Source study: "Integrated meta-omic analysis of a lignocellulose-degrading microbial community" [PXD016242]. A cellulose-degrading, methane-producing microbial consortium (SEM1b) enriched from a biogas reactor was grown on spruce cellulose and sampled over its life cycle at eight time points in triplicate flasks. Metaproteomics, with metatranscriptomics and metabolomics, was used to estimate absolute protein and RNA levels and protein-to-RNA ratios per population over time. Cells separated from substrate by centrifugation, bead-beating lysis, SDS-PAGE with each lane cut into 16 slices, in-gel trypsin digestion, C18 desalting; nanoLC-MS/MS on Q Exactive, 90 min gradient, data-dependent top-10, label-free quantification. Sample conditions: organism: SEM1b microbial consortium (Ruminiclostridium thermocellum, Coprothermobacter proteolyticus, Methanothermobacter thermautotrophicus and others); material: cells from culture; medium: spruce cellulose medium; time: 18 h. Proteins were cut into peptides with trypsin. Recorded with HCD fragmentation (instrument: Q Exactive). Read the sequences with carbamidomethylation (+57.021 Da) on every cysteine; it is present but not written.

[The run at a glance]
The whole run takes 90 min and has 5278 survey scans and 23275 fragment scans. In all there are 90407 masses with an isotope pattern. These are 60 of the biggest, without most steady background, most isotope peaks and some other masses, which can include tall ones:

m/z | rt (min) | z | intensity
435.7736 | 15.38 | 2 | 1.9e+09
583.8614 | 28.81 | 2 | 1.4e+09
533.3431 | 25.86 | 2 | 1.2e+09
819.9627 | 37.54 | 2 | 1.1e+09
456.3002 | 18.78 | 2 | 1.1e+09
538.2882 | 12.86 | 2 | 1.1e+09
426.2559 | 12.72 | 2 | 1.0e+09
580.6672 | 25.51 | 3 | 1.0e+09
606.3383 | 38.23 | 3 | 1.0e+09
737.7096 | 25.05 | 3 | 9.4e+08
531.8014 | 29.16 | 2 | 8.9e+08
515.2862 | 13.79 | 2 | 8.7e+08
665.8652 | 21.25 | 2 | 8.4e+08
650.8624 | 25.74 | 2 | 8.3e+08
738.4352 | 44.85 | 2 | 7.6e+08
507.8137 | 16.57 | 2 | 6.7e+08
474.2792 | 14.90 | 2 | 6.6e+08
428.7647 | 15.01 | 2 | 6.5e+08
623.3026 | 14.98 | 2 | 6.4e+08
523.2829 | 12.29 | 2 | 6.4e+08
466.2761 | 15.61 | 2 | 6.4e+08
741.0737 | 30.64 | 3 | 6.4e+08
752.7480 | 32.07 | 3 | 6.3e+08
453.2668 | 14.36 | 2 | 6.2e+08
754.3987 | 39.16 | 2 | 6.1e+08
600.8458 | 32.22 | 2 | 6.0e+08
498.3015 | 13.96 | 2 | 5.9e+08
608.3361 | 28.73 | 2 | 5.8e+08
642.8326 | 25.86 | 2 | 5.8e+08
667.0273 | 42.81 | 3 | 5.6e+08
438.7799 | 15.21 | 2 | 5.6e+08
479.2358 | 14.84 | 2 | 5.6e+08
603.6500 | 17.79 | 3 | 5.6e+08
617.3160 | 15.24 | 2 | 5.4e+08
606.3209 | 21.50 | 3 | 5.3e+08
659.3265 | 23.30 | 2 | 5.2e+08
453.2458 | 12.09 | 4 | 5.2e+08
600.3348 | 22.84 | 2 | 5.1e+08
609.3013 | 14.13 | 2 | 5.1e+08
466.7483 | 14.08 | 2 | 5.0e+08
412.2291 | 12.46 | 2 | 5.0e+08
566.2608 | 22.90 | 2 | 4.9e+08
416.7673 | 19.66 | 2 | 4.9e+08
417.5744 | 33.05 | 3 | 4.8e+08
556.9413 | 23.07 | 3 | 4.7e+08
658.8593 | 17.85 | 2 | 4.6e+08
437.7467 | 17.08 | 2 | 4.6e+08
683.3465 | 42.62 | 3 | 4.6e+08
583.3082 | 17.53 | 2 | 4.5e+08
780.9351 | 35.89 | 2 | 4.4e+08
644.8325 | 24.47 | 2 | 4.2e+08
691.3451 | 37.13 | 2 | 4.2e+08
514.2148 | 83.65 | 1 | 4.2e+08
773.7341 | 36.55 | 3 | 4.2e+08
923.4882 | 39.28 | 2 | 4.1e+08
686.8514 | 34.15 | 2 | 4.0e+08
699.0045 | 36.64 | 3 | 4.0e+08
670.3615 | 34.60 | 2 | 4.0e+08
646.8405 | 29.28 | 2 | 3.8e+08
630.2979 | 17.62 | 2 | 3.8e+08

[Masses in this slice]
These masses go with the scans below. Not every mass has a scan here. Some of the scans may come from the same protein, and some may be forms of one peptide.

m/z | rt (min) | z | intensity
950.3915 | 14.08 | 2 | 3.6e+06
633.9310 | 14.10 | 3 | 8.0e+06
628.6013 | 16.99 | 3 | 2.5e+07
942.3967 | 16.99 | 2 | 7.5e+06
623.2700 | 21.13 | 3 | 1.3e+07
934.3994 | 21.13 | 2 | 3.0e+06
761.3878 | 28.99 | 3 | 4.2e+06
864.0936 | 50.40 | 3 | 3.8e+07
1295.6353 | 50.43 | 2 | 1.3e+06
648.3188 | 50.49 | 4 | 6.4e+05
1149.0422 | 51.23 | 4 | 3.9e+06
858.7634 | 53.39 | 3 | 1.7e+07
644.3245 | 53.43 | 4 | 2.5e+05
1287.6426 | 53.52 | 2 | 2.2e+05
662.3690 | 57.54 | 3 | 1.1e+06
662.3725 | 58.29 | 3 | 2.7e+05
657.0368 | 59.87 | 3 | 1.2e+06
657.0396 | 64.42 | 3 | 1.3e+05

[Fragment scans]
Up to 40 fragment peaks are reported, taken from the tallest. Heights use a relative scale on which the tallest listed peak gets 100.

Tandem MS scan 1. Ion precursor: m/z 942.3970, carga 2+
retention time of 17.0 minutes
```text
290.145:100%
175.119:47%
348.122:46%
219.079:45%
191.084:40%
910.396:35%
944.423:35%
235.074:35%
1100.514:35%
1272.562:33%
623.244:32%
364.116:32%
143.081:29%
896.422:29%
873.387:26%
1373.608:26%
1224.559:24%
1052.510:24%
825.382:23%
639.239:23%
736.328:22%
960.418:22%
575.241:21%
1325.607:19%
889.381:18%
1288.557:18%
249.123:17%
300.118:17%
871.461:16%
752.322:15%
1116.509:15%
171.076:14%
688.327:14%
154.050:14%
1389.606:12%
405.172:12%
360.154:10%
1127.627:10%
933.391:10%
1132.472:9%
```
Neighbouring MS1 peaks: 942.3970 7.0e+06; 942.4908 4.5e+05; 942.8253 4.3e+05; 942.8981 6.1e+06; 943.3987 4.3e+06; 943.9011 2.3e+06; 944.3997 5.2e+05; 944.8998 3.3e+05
Putative peptide: SMEFTGDGVAHLSM[+15.9949]DDR
Estimated probability: 95%
Alternatives: none
Protein: 3-isopropylmalate dehydratase large subunit (leuC, A3DHI4, Acetivibrio thermocellus)
Fragment matches: 175.12 y1, 191.08 a2, 219.08 b2, 235.07 int(SM[+15.9949]), 249.12 int(FT), 290.15 y2, 348.12 b3, 405.17 y3, 575.24 y5-CH4SO, 639.24 y5, 688.33 y6-CH4SO, 752.32 y6, 825.38 y7-CH4SO, 889.38 y7, 896.42 y8-CH4SO, 910.40 prec-CH4SO++, 933.39 prec-H2O++, 960.42 y8, 1052.51 y10-CH4SO, 1116.51 y10, 1132.47 b11, 1224.56 y12-CH4SO, 1288.56 y12, 1325.61 y13-CH4SO, 1389.61 y13

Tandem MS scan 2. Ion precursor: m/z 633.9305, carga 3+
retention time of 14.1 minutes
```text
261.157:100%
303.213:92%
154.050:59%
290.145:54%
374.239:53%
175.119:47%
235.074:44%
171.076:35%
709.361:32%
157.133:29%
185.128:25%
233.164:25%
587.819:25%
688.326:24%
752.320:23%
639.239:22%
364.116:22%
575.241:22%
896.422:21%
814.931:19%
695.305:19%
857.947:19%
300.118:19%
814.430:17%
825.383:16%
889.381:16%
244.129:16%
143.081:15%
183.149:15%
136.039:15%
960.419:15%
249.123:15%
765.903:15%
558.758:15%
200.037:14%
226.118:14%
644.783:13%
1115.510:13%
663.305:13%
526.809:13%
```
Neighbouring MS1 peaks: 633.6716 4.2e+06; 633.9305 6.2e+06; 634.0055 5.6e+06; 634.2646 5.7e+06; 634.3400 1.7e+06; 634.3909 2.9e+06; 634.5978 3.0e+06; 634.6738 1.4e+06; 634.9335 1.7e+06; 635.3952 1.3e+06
Against scan 1, the neutral mass is about 15.99 Da heavier. The peaks in common include that scan's y1, y2, y5, y6, y7 and y8. Shifted by that mass: that scan's b2 to 235.07, b3 to 364.12.
Putative peptide: SM[+15.9949]EFTGDGVAHLSM[+15.9949]DDR
Estimated probability: 99%
Alternatives: none
Protein: 3-isopropylmalate dehydratase large subunit (leuC, A3DHI4, Acetivibrio thermocellus)
Fragment matches: 171.08 b2-CH4SO, 175.12 y1, 235.07 b2, 290.15 y2, 300.12 b3-CH4SO, 364.12 b3, 558.76 y10++, 575.24 y5-CH4SO, 639.24 y5, 644.78 y12++, 663.31 y13-CH4SO++, 688.33 y6-CH4SO, 695.31 y13++, 752.32 y6, 825.38 y7-CH4SO, 889.38 y7, 896.42 y8-CH4SO, 960.42 y8

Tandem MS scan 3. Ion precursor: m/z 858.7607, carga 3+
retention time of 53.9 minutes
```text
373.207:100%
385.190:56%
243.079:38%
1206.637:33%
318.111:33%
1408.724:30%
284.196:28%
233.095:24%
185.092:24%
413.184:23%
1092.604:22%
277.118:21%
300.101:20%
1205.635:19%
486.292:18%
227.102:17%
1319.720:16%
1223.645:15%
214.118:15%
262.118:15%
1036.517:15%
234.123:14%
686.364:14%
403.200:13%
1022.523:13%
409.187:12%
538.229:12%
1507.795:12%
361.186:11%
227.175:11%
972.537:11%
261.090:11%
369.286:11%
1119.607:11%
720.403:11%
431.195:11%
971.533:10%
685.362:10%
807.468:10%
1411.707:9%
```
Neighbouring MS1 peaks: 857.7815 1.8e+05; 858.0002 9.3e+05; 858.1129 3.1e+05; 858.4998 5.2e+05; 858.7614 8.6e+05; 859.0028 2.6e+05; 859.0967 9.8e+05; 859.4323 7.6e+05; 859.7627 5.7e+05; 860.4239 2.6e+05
Putative peptide: EMGIVNFFEVGQMGVEHALLPEK
Estimated probability: 90%
Alternatives: none
Protein: 3-isopropylmalate dehydratase large subunit (leuC, A3DHI4, Acetivibrio thermocellus)
Fragment matches: 214.12 int(VN), 227.10 int(PE), 227.18 int(LL), 233.10 a2, 234.12 int(NF-CO), 243.08 b2-H2O, 261.09 b2, 262.12 int(NF), 277.12 int(FE), 300.10 b3-H2O, 318.11 b3, 361.19 int(VNF), 373.21 y3, 403.20 a4, 409.19 int(NFF), 413.18 b4-H2O, 431.20 b4, 486.29 y4, 538.23 int(NFFE), 807.47 y7, 1092.60 y10, 1205.64 y11-H2O, 1223.65 y11, 1408.72 y13, 1507.80 y14

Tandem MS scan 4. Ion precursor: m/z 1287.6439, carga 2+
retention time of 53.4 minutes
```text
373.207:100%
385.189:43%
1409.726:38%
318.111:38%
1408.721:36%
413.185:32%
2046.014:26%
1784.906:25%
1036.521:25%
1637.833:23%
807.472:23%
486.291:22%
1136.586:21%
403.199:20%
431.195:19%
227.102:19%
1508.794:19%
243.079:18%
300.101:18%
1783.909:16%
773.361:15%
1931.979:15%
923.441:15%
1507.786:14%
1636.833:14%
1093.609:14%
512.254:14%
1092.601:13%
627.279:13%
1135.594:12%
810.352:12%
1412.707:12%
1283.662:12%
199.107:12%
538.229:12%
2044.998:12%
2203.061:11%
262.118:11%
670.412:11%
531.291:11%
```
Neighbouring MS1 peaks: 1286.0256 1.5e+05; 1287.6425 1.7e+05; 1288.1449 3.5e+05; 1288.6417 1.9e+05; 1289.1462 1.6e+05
The same neutral mass as scan 3, in a different charge state. Shared peaks include that scan's b3, b4, y3, y4, y7, y10, y13 and y14.
Putative peptide: EMGIVNFFEVGQMGVEHALLPEK
Estimated probability: 99%
Alternatives: none
Protein: 3-isopropylmalate dehydratase large subunit (leuC, A3DHI4, Acetivibrio thermocellus)
Fragment matches: 199.11 int(PE-CO), 227.10 int(PE), 243.08 b2-H2O, 262.12 int(NF), 300.10 b3-H2O, 318.11 b3, 373.21 y3, 403.20 a4, 413.19 b4-H2O, 431.20 b4, 486.29 y4, 512.25 b5-H2O, 538.23 int(NFFE), 627.28 b6-NH3, 670.41 y6, 773.36 b7-H2O, 807.47 y7, 1092.60 y10, 1093.61 y10 13C, 1408.72 y13, 1409.73 y13 13C, 1507.79 y14, 1508.79 y14 13C, 1636.83 y15, 1637.83 y15 13C, 1783.91 y16, 1784.91 y16 13C, 2045.00 y18, 2046.01 y18 13C

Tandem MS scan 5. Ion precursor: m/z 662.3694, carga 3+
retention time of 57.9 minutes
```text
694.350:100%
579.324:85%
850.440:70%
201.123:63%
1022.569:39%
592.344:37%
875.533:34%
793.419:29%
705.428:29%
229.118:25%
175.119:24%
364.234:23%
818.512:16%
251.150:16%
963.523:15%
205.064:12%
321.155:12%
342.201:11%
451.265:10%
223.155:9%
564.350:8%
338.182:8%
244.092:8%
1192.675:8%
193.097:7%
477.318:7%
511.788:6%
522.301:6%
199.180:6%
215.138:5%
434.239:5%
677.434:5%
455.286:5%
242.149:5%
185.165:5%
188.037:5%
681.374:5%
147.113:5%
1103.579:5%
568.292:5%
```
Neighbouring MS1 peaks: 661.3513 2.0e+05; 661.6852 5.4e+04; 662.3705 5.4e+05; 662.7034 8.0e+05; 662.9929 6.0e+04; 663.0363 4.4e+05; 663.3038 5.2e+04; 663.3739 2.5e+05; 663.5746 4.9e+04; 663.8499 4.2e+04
Putative peptide: DIILHIIGM[+15.9949]IGVDGALYR
Estimated probability: 99%
Alternatives: none
Protein: 3-isopropylmalate dehydratase large subunit (leuC, A3DHI4, Acetivibrio thermocellus)
Fragment matches: 175.12 y1, 201.12 a2, 205.06 int(GM[+15.9949]), 223.16 int(LH-CO), 229.12 b2, 242.15 int(GAL), 244.09 int(DGA), 251.15 int(LH), 321.16 y2-NH3, 338.18 y2, 342.20 b3, 364.23 int(ILH), 434.24 y3-NH3, 451.27 y3, 455.29 b4, 477.32 int(IILH), 511.79 b9++, 522.30 y4, 564.35 a5, 579.32 y5, 592.34 b5, 677.43 a6, 694.35 y6, 705.43 b6, 793.42 y7, 818.51 b7, 850.44 y8, 875.53 b8, 963.52 y9, 1022.57 b9, 1103.58 y11-CH4SO, 1192.68 b11

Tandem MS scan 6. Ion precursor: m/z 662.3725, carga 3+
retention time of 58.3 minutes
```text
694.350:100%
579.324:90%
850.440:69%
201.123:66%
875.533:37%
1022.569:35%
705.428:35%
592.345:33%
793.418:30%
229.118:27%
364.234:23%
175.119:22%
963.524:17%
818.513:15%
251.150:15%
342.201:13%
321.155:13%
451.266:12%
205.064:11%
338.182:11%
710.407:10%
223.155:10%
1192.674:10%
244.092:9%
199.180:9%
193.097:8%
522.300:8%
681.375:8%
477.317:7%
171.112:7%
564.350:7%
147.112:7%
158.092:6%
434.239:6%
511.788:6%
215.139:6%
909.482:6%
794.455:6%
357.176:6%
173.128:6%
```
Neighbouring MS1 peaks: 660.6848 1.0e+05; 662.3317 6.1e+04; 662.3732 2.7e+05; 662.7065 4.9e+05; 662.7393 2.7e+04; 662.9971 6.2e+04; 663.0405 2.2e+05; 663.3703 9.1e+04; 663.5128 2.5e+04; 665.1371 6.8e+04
Same precursor as scan 5 and at about the same time. Recurring here: scan 5's y2, y3, y4, y5, y6, y7, y8 and y9.
Putative peptide: DIILHIIGM[+15.9949]IGVDGALYR
Estimated probability: 90%
Alternatives: none
Protein: 3-isopropylmalate dehydratase large subunit (leuC, A3DHI4, Acetivibrio thermocellus)
Fragment matches: 158.09 y1-NH3, 171.11 int(IG), 175.12 y1, 201.12 a2, 205.06 int(GM[+15.9949]), 223.16 int(LH-CO), 229.12 b2, 244.09 int(DGA), 251.15 int(LH), 321.16 y2-NH3, 338.18 y2, 342.20 b3, 357.18 int(DGAL), 364.23 int(ILH), 434.24 y3-NH3, 451.27 y3, 477.32 int(IILH), 511.79 b9++, 522.30 y4, 564.35 a5, 579.32 y5, 592.35 b5, 694.35 y6, 705.43 b6, 793.42 y7, 818.51 b7, 850.44 y8, 875.53 b8, 963.52 y9, 1022.57 b9, 1192.67 b11

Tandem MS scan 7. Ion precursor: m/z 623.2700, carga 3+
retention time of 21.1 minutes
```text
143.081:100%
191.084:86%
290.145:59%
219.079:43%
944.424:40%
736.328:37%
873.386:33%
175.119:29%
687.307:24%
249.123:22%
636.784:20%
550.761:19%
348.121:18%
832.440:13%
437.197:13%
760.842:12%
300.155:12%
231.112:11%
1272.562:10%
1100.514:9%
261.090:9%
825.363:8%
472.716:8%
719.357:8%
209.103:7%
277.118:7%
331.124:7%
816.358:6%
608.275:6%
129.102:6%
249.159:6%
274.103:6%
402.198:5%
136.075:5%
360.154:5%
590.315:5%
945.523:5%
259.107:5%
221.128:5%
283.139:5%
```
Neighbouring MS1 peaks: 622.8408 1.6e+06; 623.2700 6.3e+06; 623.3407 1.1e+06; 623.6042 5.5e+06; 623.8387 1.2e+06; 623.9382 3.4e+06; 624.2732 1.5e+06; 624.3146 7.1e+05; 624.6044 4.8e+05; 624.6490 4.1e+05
Compared with scan 1, the neutral mass is about 15.99 Da lighter. Shared peaks include that scan's b2, b3, y1 and y2. Shifted by that mass: that scan's y6 to 736.33, y7 to 873.39, y8 to 944.42, y10 to 1100.51, y12 to 1272.56.
Putative peptide: SMEFTGDGVAHLSMDDR
Estimated probability: 99%
Alternatives: none
Protein: 3-isopropylmalate dehydratase large subunit (leuC, A3DHI4, Acetivibrio thermocellus)
Fragment matches: 175.12 y1, 191.08 a2, 209.10 int(AH), 219.08 b2, 221.13 int(FT-CO), 231.11 int(FT-H2O), 249.12 int(FT), 259.11 int(EF-H2O), 261.09 int(ME), 274.10 int(TGD), 277.12 int(EF), 290.15 y2, 331.12 int(TGDG), 348.12 b3, 360.15 y6-NH3++, 437.20 y7++, 472.72 y8++, 550.76 y10++, 608.28 y11++, 636.78 y12++, 687.31 y13++, 736.33 y6, 760.84 y14++, 816.36 y15-H2O++, 825.36 y15++, 873.39 y7, 944.42 y8, 1100.51 y10, 1272.56 y12

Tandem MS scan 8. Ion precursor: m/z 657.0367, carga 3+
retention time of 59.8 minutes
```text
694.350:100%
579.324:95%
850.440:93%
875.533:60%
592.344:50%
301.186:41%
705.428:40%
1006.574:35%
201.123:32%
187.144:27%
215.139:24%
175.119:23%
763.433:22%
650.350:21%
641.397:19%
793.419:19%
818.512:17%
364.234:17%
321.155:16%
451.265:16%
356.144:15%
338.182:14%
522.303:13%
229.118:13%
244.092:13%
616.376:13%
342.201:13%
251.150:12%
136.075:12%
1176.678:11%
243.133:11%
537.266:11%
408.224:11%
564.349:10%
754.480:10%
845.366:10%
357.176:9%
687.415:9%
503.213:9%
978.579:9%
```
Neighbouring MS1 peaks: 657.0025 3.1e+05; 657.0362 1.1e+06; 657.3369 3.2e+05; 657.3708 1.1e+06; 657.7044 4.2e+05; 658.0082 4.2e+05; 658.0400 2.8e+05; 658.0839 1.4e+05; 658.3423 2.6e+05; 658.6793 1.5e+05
Compared with scan 5, this peptide measures about 16.00 Da lighter. Recurring here: scan 5's y1, y2, y3, y4, y5, y6, y7 and y8. Shifted by that mass: that scan's b9 to 1006.57, b11 to 1176.68.
Putative peptide: DIILHIIGMIGVDGALYR
Estimated probability: 99%
Alternatives: none
Protein: 3-isopropylmalate dehydratase large subunit (leuC, A3DHI4, Acetivibrio thermocellus)
Fragment matches: 136.08 imm(Y), 175.12 y1, 201.12 a2, 229.12 b2, 244.09 int(DGA), 251.15 int(LH), 321.16 y2-NH3, 338.18 y2, 342.20 b3, 357.18 int(DGAL), 364.23 int(ILH), 451.27 y3, 522.30 y4, 564.35 a5, 579.32 y5, 592.34 b5, 687.42 b6-H2O, 694.35 y6, 705.43 b6, 793.42 y7, 818.51 b7, 850.44 y8, 875.53 b8, 978.58 a9, 1006.57 b9, 1176.68 b11

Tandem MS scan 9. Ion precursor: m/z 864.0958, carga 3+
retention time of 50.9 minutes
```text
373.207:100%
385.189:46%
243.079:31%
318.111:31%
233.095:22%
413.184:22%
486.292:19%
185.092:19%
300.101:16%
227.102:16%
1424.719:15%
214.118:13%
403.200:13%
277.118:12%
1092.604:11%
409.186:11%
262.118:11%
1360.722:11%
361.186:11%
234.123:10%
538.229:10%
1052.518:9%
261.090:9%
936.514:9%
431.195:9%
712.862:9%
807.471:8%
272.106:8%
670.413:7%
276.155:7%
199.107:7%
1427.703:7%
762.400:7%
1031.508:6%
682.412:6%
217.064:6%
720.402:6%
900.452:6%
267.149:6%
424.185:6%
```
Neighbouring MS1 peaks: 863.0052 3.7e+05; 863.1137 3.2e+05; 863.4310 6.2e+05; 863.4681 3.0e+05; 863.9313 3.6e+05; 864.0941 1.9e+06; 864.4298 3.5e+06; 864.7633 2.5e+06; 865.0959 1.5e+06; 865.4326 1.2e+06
Relative to scan 4, this peptide measures about 15.99 Da heavier. Recurring here: scan 4's b3, b4, y3, y4, y6, y7 and y10. Moved by the same mass: that scan's y13 to 1424.72.
Putative peptide: EMGIVNFFEVGQM[+15.9949]GVEHALLPEK
Estimated probability: 99%
Alternatives: none
Protein: 3-isopropylmalate dehydratase large subunit (leuC, A3DHI4, Acetivibrio thermocellus)
Fragment matches: 199.11 int(PE-CO), 214.12 int(VN), 227.10 int(PE), 233.10 a2, 234.12 int(NF-CO), 243.08 b2-H2O, 261.09 b2, 262.12 int(NF), 276.16 y2, 277.12 int(FE), 300.10 b3-H2O, 318.11 b3, 361.19 int(VNF), 373.21 y3, 403.20 a4, 409.19 int(NFF), 413.18 b4-H2O, 424.19 int(FFE), 431.20 b4, 486.29 y4, 538.23 int(NFFE), 670.41 y6, 712.86 y13++, 762.40 y14++, 807.47 y7, 900.45 y16++, 936.51 y8, 1092.60 y10, 1360.72 y13-CH4SO, 1424.72 y13

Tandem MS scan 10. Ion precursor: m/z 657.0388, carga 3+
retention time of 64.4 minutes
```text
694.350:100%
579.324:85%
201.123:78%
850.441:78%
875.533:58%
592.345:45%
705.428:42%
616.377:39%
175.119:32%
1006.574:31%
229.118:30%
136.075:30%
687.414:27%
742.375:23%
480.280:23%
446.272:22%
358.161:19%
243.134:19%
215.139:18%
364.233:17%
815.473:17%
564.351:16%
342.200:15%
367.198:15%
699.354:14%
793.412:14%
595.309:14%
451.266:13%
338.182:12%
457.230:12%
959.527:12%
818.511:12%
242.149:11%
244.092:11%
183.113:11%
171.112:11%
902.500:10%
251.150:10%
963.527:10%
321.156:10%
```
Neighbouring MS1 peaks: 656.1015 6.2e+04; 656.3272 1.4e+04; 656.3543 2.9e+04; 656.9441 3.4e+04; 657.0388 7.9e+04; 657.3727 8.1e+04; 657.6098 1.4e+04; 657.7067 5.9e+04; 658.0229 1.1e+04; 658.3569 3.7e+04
Same precursor as scan 8, but 5 min later. Recurring here: that scan's b9, y1, y2, y3, y5, y6, y7 and y8.
Putative peptide: DIILHIIGMIGVDGALYR
Estimated probability: 99%
Alternatives: none
Protein: 3-isopropylmalate dehydratase large subunit (leuC, A3DHI4, Acetivibrio thermocellus)
Fragment matches: 136.08 imm(Y), 171.11 int(IG), 175.12 y1, 201.12 a2, 229.12 b2, 242.15 int(GAL), 244.09 int(DGA), 251.15 int(LH), 321.16 y2-NH3, 338.18 y2, 342.20 b3, 364.23 int(ILH), 451.27 y3, 564.35 a5, 579.32 y5, 592.35 b5, 687.41 b6-H2O, 694.35 y6, 705.43 b6, 793.41 y7, 818.51 b7, 850.44 y8, 875.53 b8, 963.53 y9, 1006.57 b9

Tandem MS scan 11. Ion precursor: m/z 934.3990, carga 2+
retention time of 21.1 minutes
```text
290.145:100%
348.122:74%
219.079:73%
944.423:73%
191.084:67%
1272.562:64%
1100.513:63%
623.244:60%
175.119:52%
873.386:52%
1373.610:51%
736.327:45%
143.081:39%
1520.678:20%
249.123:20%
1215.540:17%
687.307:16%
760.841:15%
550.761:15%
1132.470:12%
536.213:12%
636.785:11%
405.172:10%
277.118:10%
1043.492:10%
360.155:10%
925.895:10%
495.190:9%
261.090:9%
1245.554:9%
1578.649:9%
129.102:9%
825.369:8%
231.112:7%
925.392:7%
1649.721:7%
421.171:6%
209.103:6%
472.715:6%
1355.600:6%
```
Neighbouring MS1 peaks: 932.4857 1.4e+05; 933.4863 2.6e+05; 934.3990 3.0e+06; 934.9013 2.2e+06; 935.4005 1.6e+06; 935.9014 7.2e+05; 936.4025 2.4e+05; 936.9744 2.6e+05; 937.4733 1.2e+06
The same neutral mass as scan 7, in a different charge state and at about the same time. Shared peaks include scan 7's y8++, y10, y10++, y12, y12++, y13++, y14++ and y15++.
Putative peptide: SMEFTGDGVAHLSMDDR
Estimated probability: 99%
Alternatives: none
Protein: 3-isopropylmalate dehydratase large subunit (leuC, A3DHI4, Acetivibrio thermocellus)
Fragment matches: 175.12 y1, 191.08 a2, 209.10 int(AH), 219.08 b2, 231.11 int(FT-H2O), 249.12 int(FT), 261.09 int(ME), 277.12 int(EF), 290.15 y2, 348.12 b3, 405.17 y3, 421.17 int(FTGD), 472.72 y8++, 495.19 b4, 536.21 y4, 550.76 y10++, 623.24 y5, 636.79 y12++, 687.31 y13++, 736.33 y6, 760.84 y14++, 825.37 y15++, 873.39 y7, 925.39 prec-H2O++, 925.90 prec-H2O++ 13C, 944.42 y8, 1043.49 y9, 1100.51 y10, 1132.47 b11, 1215.54 y11, 1245.55 b12, 1272.56 y12, 1355.60 y13-H2O, 1373.61 y13, 1520.68 y14, 1578.65 b15, 1649.72 y15

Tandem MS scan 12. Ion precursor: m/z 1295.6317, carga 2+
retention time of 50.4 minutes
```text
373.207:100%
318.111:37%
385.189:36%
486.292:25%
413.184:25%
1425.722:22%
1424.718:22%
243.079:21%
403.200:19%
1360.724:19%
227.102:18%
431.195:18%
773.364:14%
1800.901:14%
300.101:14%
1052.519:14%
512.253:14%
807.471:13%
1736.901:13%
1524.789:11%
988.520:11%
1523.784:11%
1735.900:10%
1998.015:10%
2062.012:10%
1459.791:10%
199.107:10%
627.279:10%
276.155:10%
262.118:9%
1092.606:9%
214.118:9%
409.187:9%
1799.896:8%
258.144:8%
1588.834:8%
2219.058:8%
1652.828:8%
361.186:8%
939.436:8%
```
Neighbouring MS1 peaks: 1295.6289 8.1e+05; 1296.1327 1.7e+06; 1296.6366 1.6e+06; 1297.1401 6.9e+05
Same neutral mass as scan 9, in a different charge state and at about the same time. The peaks in common include scan 9's b3, b4, y2, y3, y4, y7, y10 and y13.
Putative peptide: EMGIVNFFEVGQM[+15.9949]GVEHALLPEK
Estimated probability: 99%
Alternatives: none
Protein: 3-isopropylmalate dehydratase large subunit (leuC, A3DHI4, Acetivibrio thermocellus)
Fragment matches: 199.11 int(PE-CO), 214.12 int(VN), 227.10 int(PE), 243.08 b2-H2O, 258.14 y2-H2O, 262.12 int(NF), 276.16 y2, 300.10 b3-H2O, 318.11 b3, 361.19 int(VNF), 373.21 y3, 403.20 a4, 409.19 int(NFF), 413.18 b4-H2O, 431.20 b4, 486.29 y4, 512.25 b5-H2O, 627.28 b6-NH3, 773.36 b7-H2O, 807.47 y7, 1092.61 y10, 1360.72 y13-CH4SO, 1424.72 y13, 1425.72 y13 13C, 1459.79 y14-CH4SO, 1523.78 y14, 1524.79 y14 13C, 1588.83 y15-CH4SO, 1652.83 y15, 1735.90 y16-CH4SO, 1736.90 y16-CH4SO 13C, 1799.90 y16, 1800.90 y16 13C

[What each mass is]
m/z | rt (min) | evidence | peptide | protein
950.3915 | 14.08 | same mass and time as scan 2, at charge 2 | SM[+15.9949]EFTGDGVAHLSM[+15.9949]DDR | leuC
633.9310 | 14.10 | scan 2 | SM[+15.9949]EFTGDGVAHLSM[+15.9949]DDR | leuC
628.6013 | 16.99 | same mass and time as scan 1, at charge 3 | SMEFTGDGVAHLSM[+15.9949]DDR | leuC
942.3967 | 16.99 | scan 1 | SMEFTGDGVAHLSM[+15.9949]DDR | leuC
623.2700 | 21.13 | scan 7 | SMEFTGDGVAHLSMDDR | leuC
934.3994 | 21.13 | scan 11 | SMEFTGDGVAHLSMDDR | leuC
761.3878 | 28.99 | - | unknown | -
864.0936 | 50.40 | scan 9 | EMGIVNFFEVGQM[+15.9949]GVEHALLPEK | leuC
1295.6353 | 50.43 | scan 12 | EMGIVNFFEVGQM[+15.9949]GVEHALLPEK | leuC
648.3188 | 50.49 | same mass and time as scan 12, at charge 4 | EMGIVNFFEVGQM[+15.9949]GVEHALLPEK | leuC
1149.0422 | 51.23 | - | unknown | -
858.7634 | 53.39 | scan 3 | EMGIVNFFEVGQMGVEHALLPEK | leuC
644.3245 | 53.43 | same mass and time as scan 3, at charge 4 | EMGIVNFFEVGQMGVEHALLPEK | leuC
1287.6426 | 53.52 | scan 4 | EMGIVNFFEVGQMGVEHALLPEK | leuC
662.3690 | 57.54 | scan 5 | DIILHIIGM[+15.9949]IGVDGALYR | leuC
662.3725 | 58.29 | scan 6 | DIILHIIGM[+15.9949]IGVDGALYR | leuC
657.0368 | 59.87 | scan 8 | DIILHIIGMIGVDGALYR | leuC
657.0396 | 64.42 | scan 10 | DIILHIIGMIGVDGALYR | leuC

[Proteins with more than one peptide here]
- Scans 1, 2, 3, 4, 5, 6, 7, 8, 9, 10, 11 and 12: 3 peptides of 3-isopropylmalate dehydratase large subunit (leuC, A3DHI4, Acetivibrio thermocellus). These scans cover residues 88-110 and 177-211 of its 419 residues.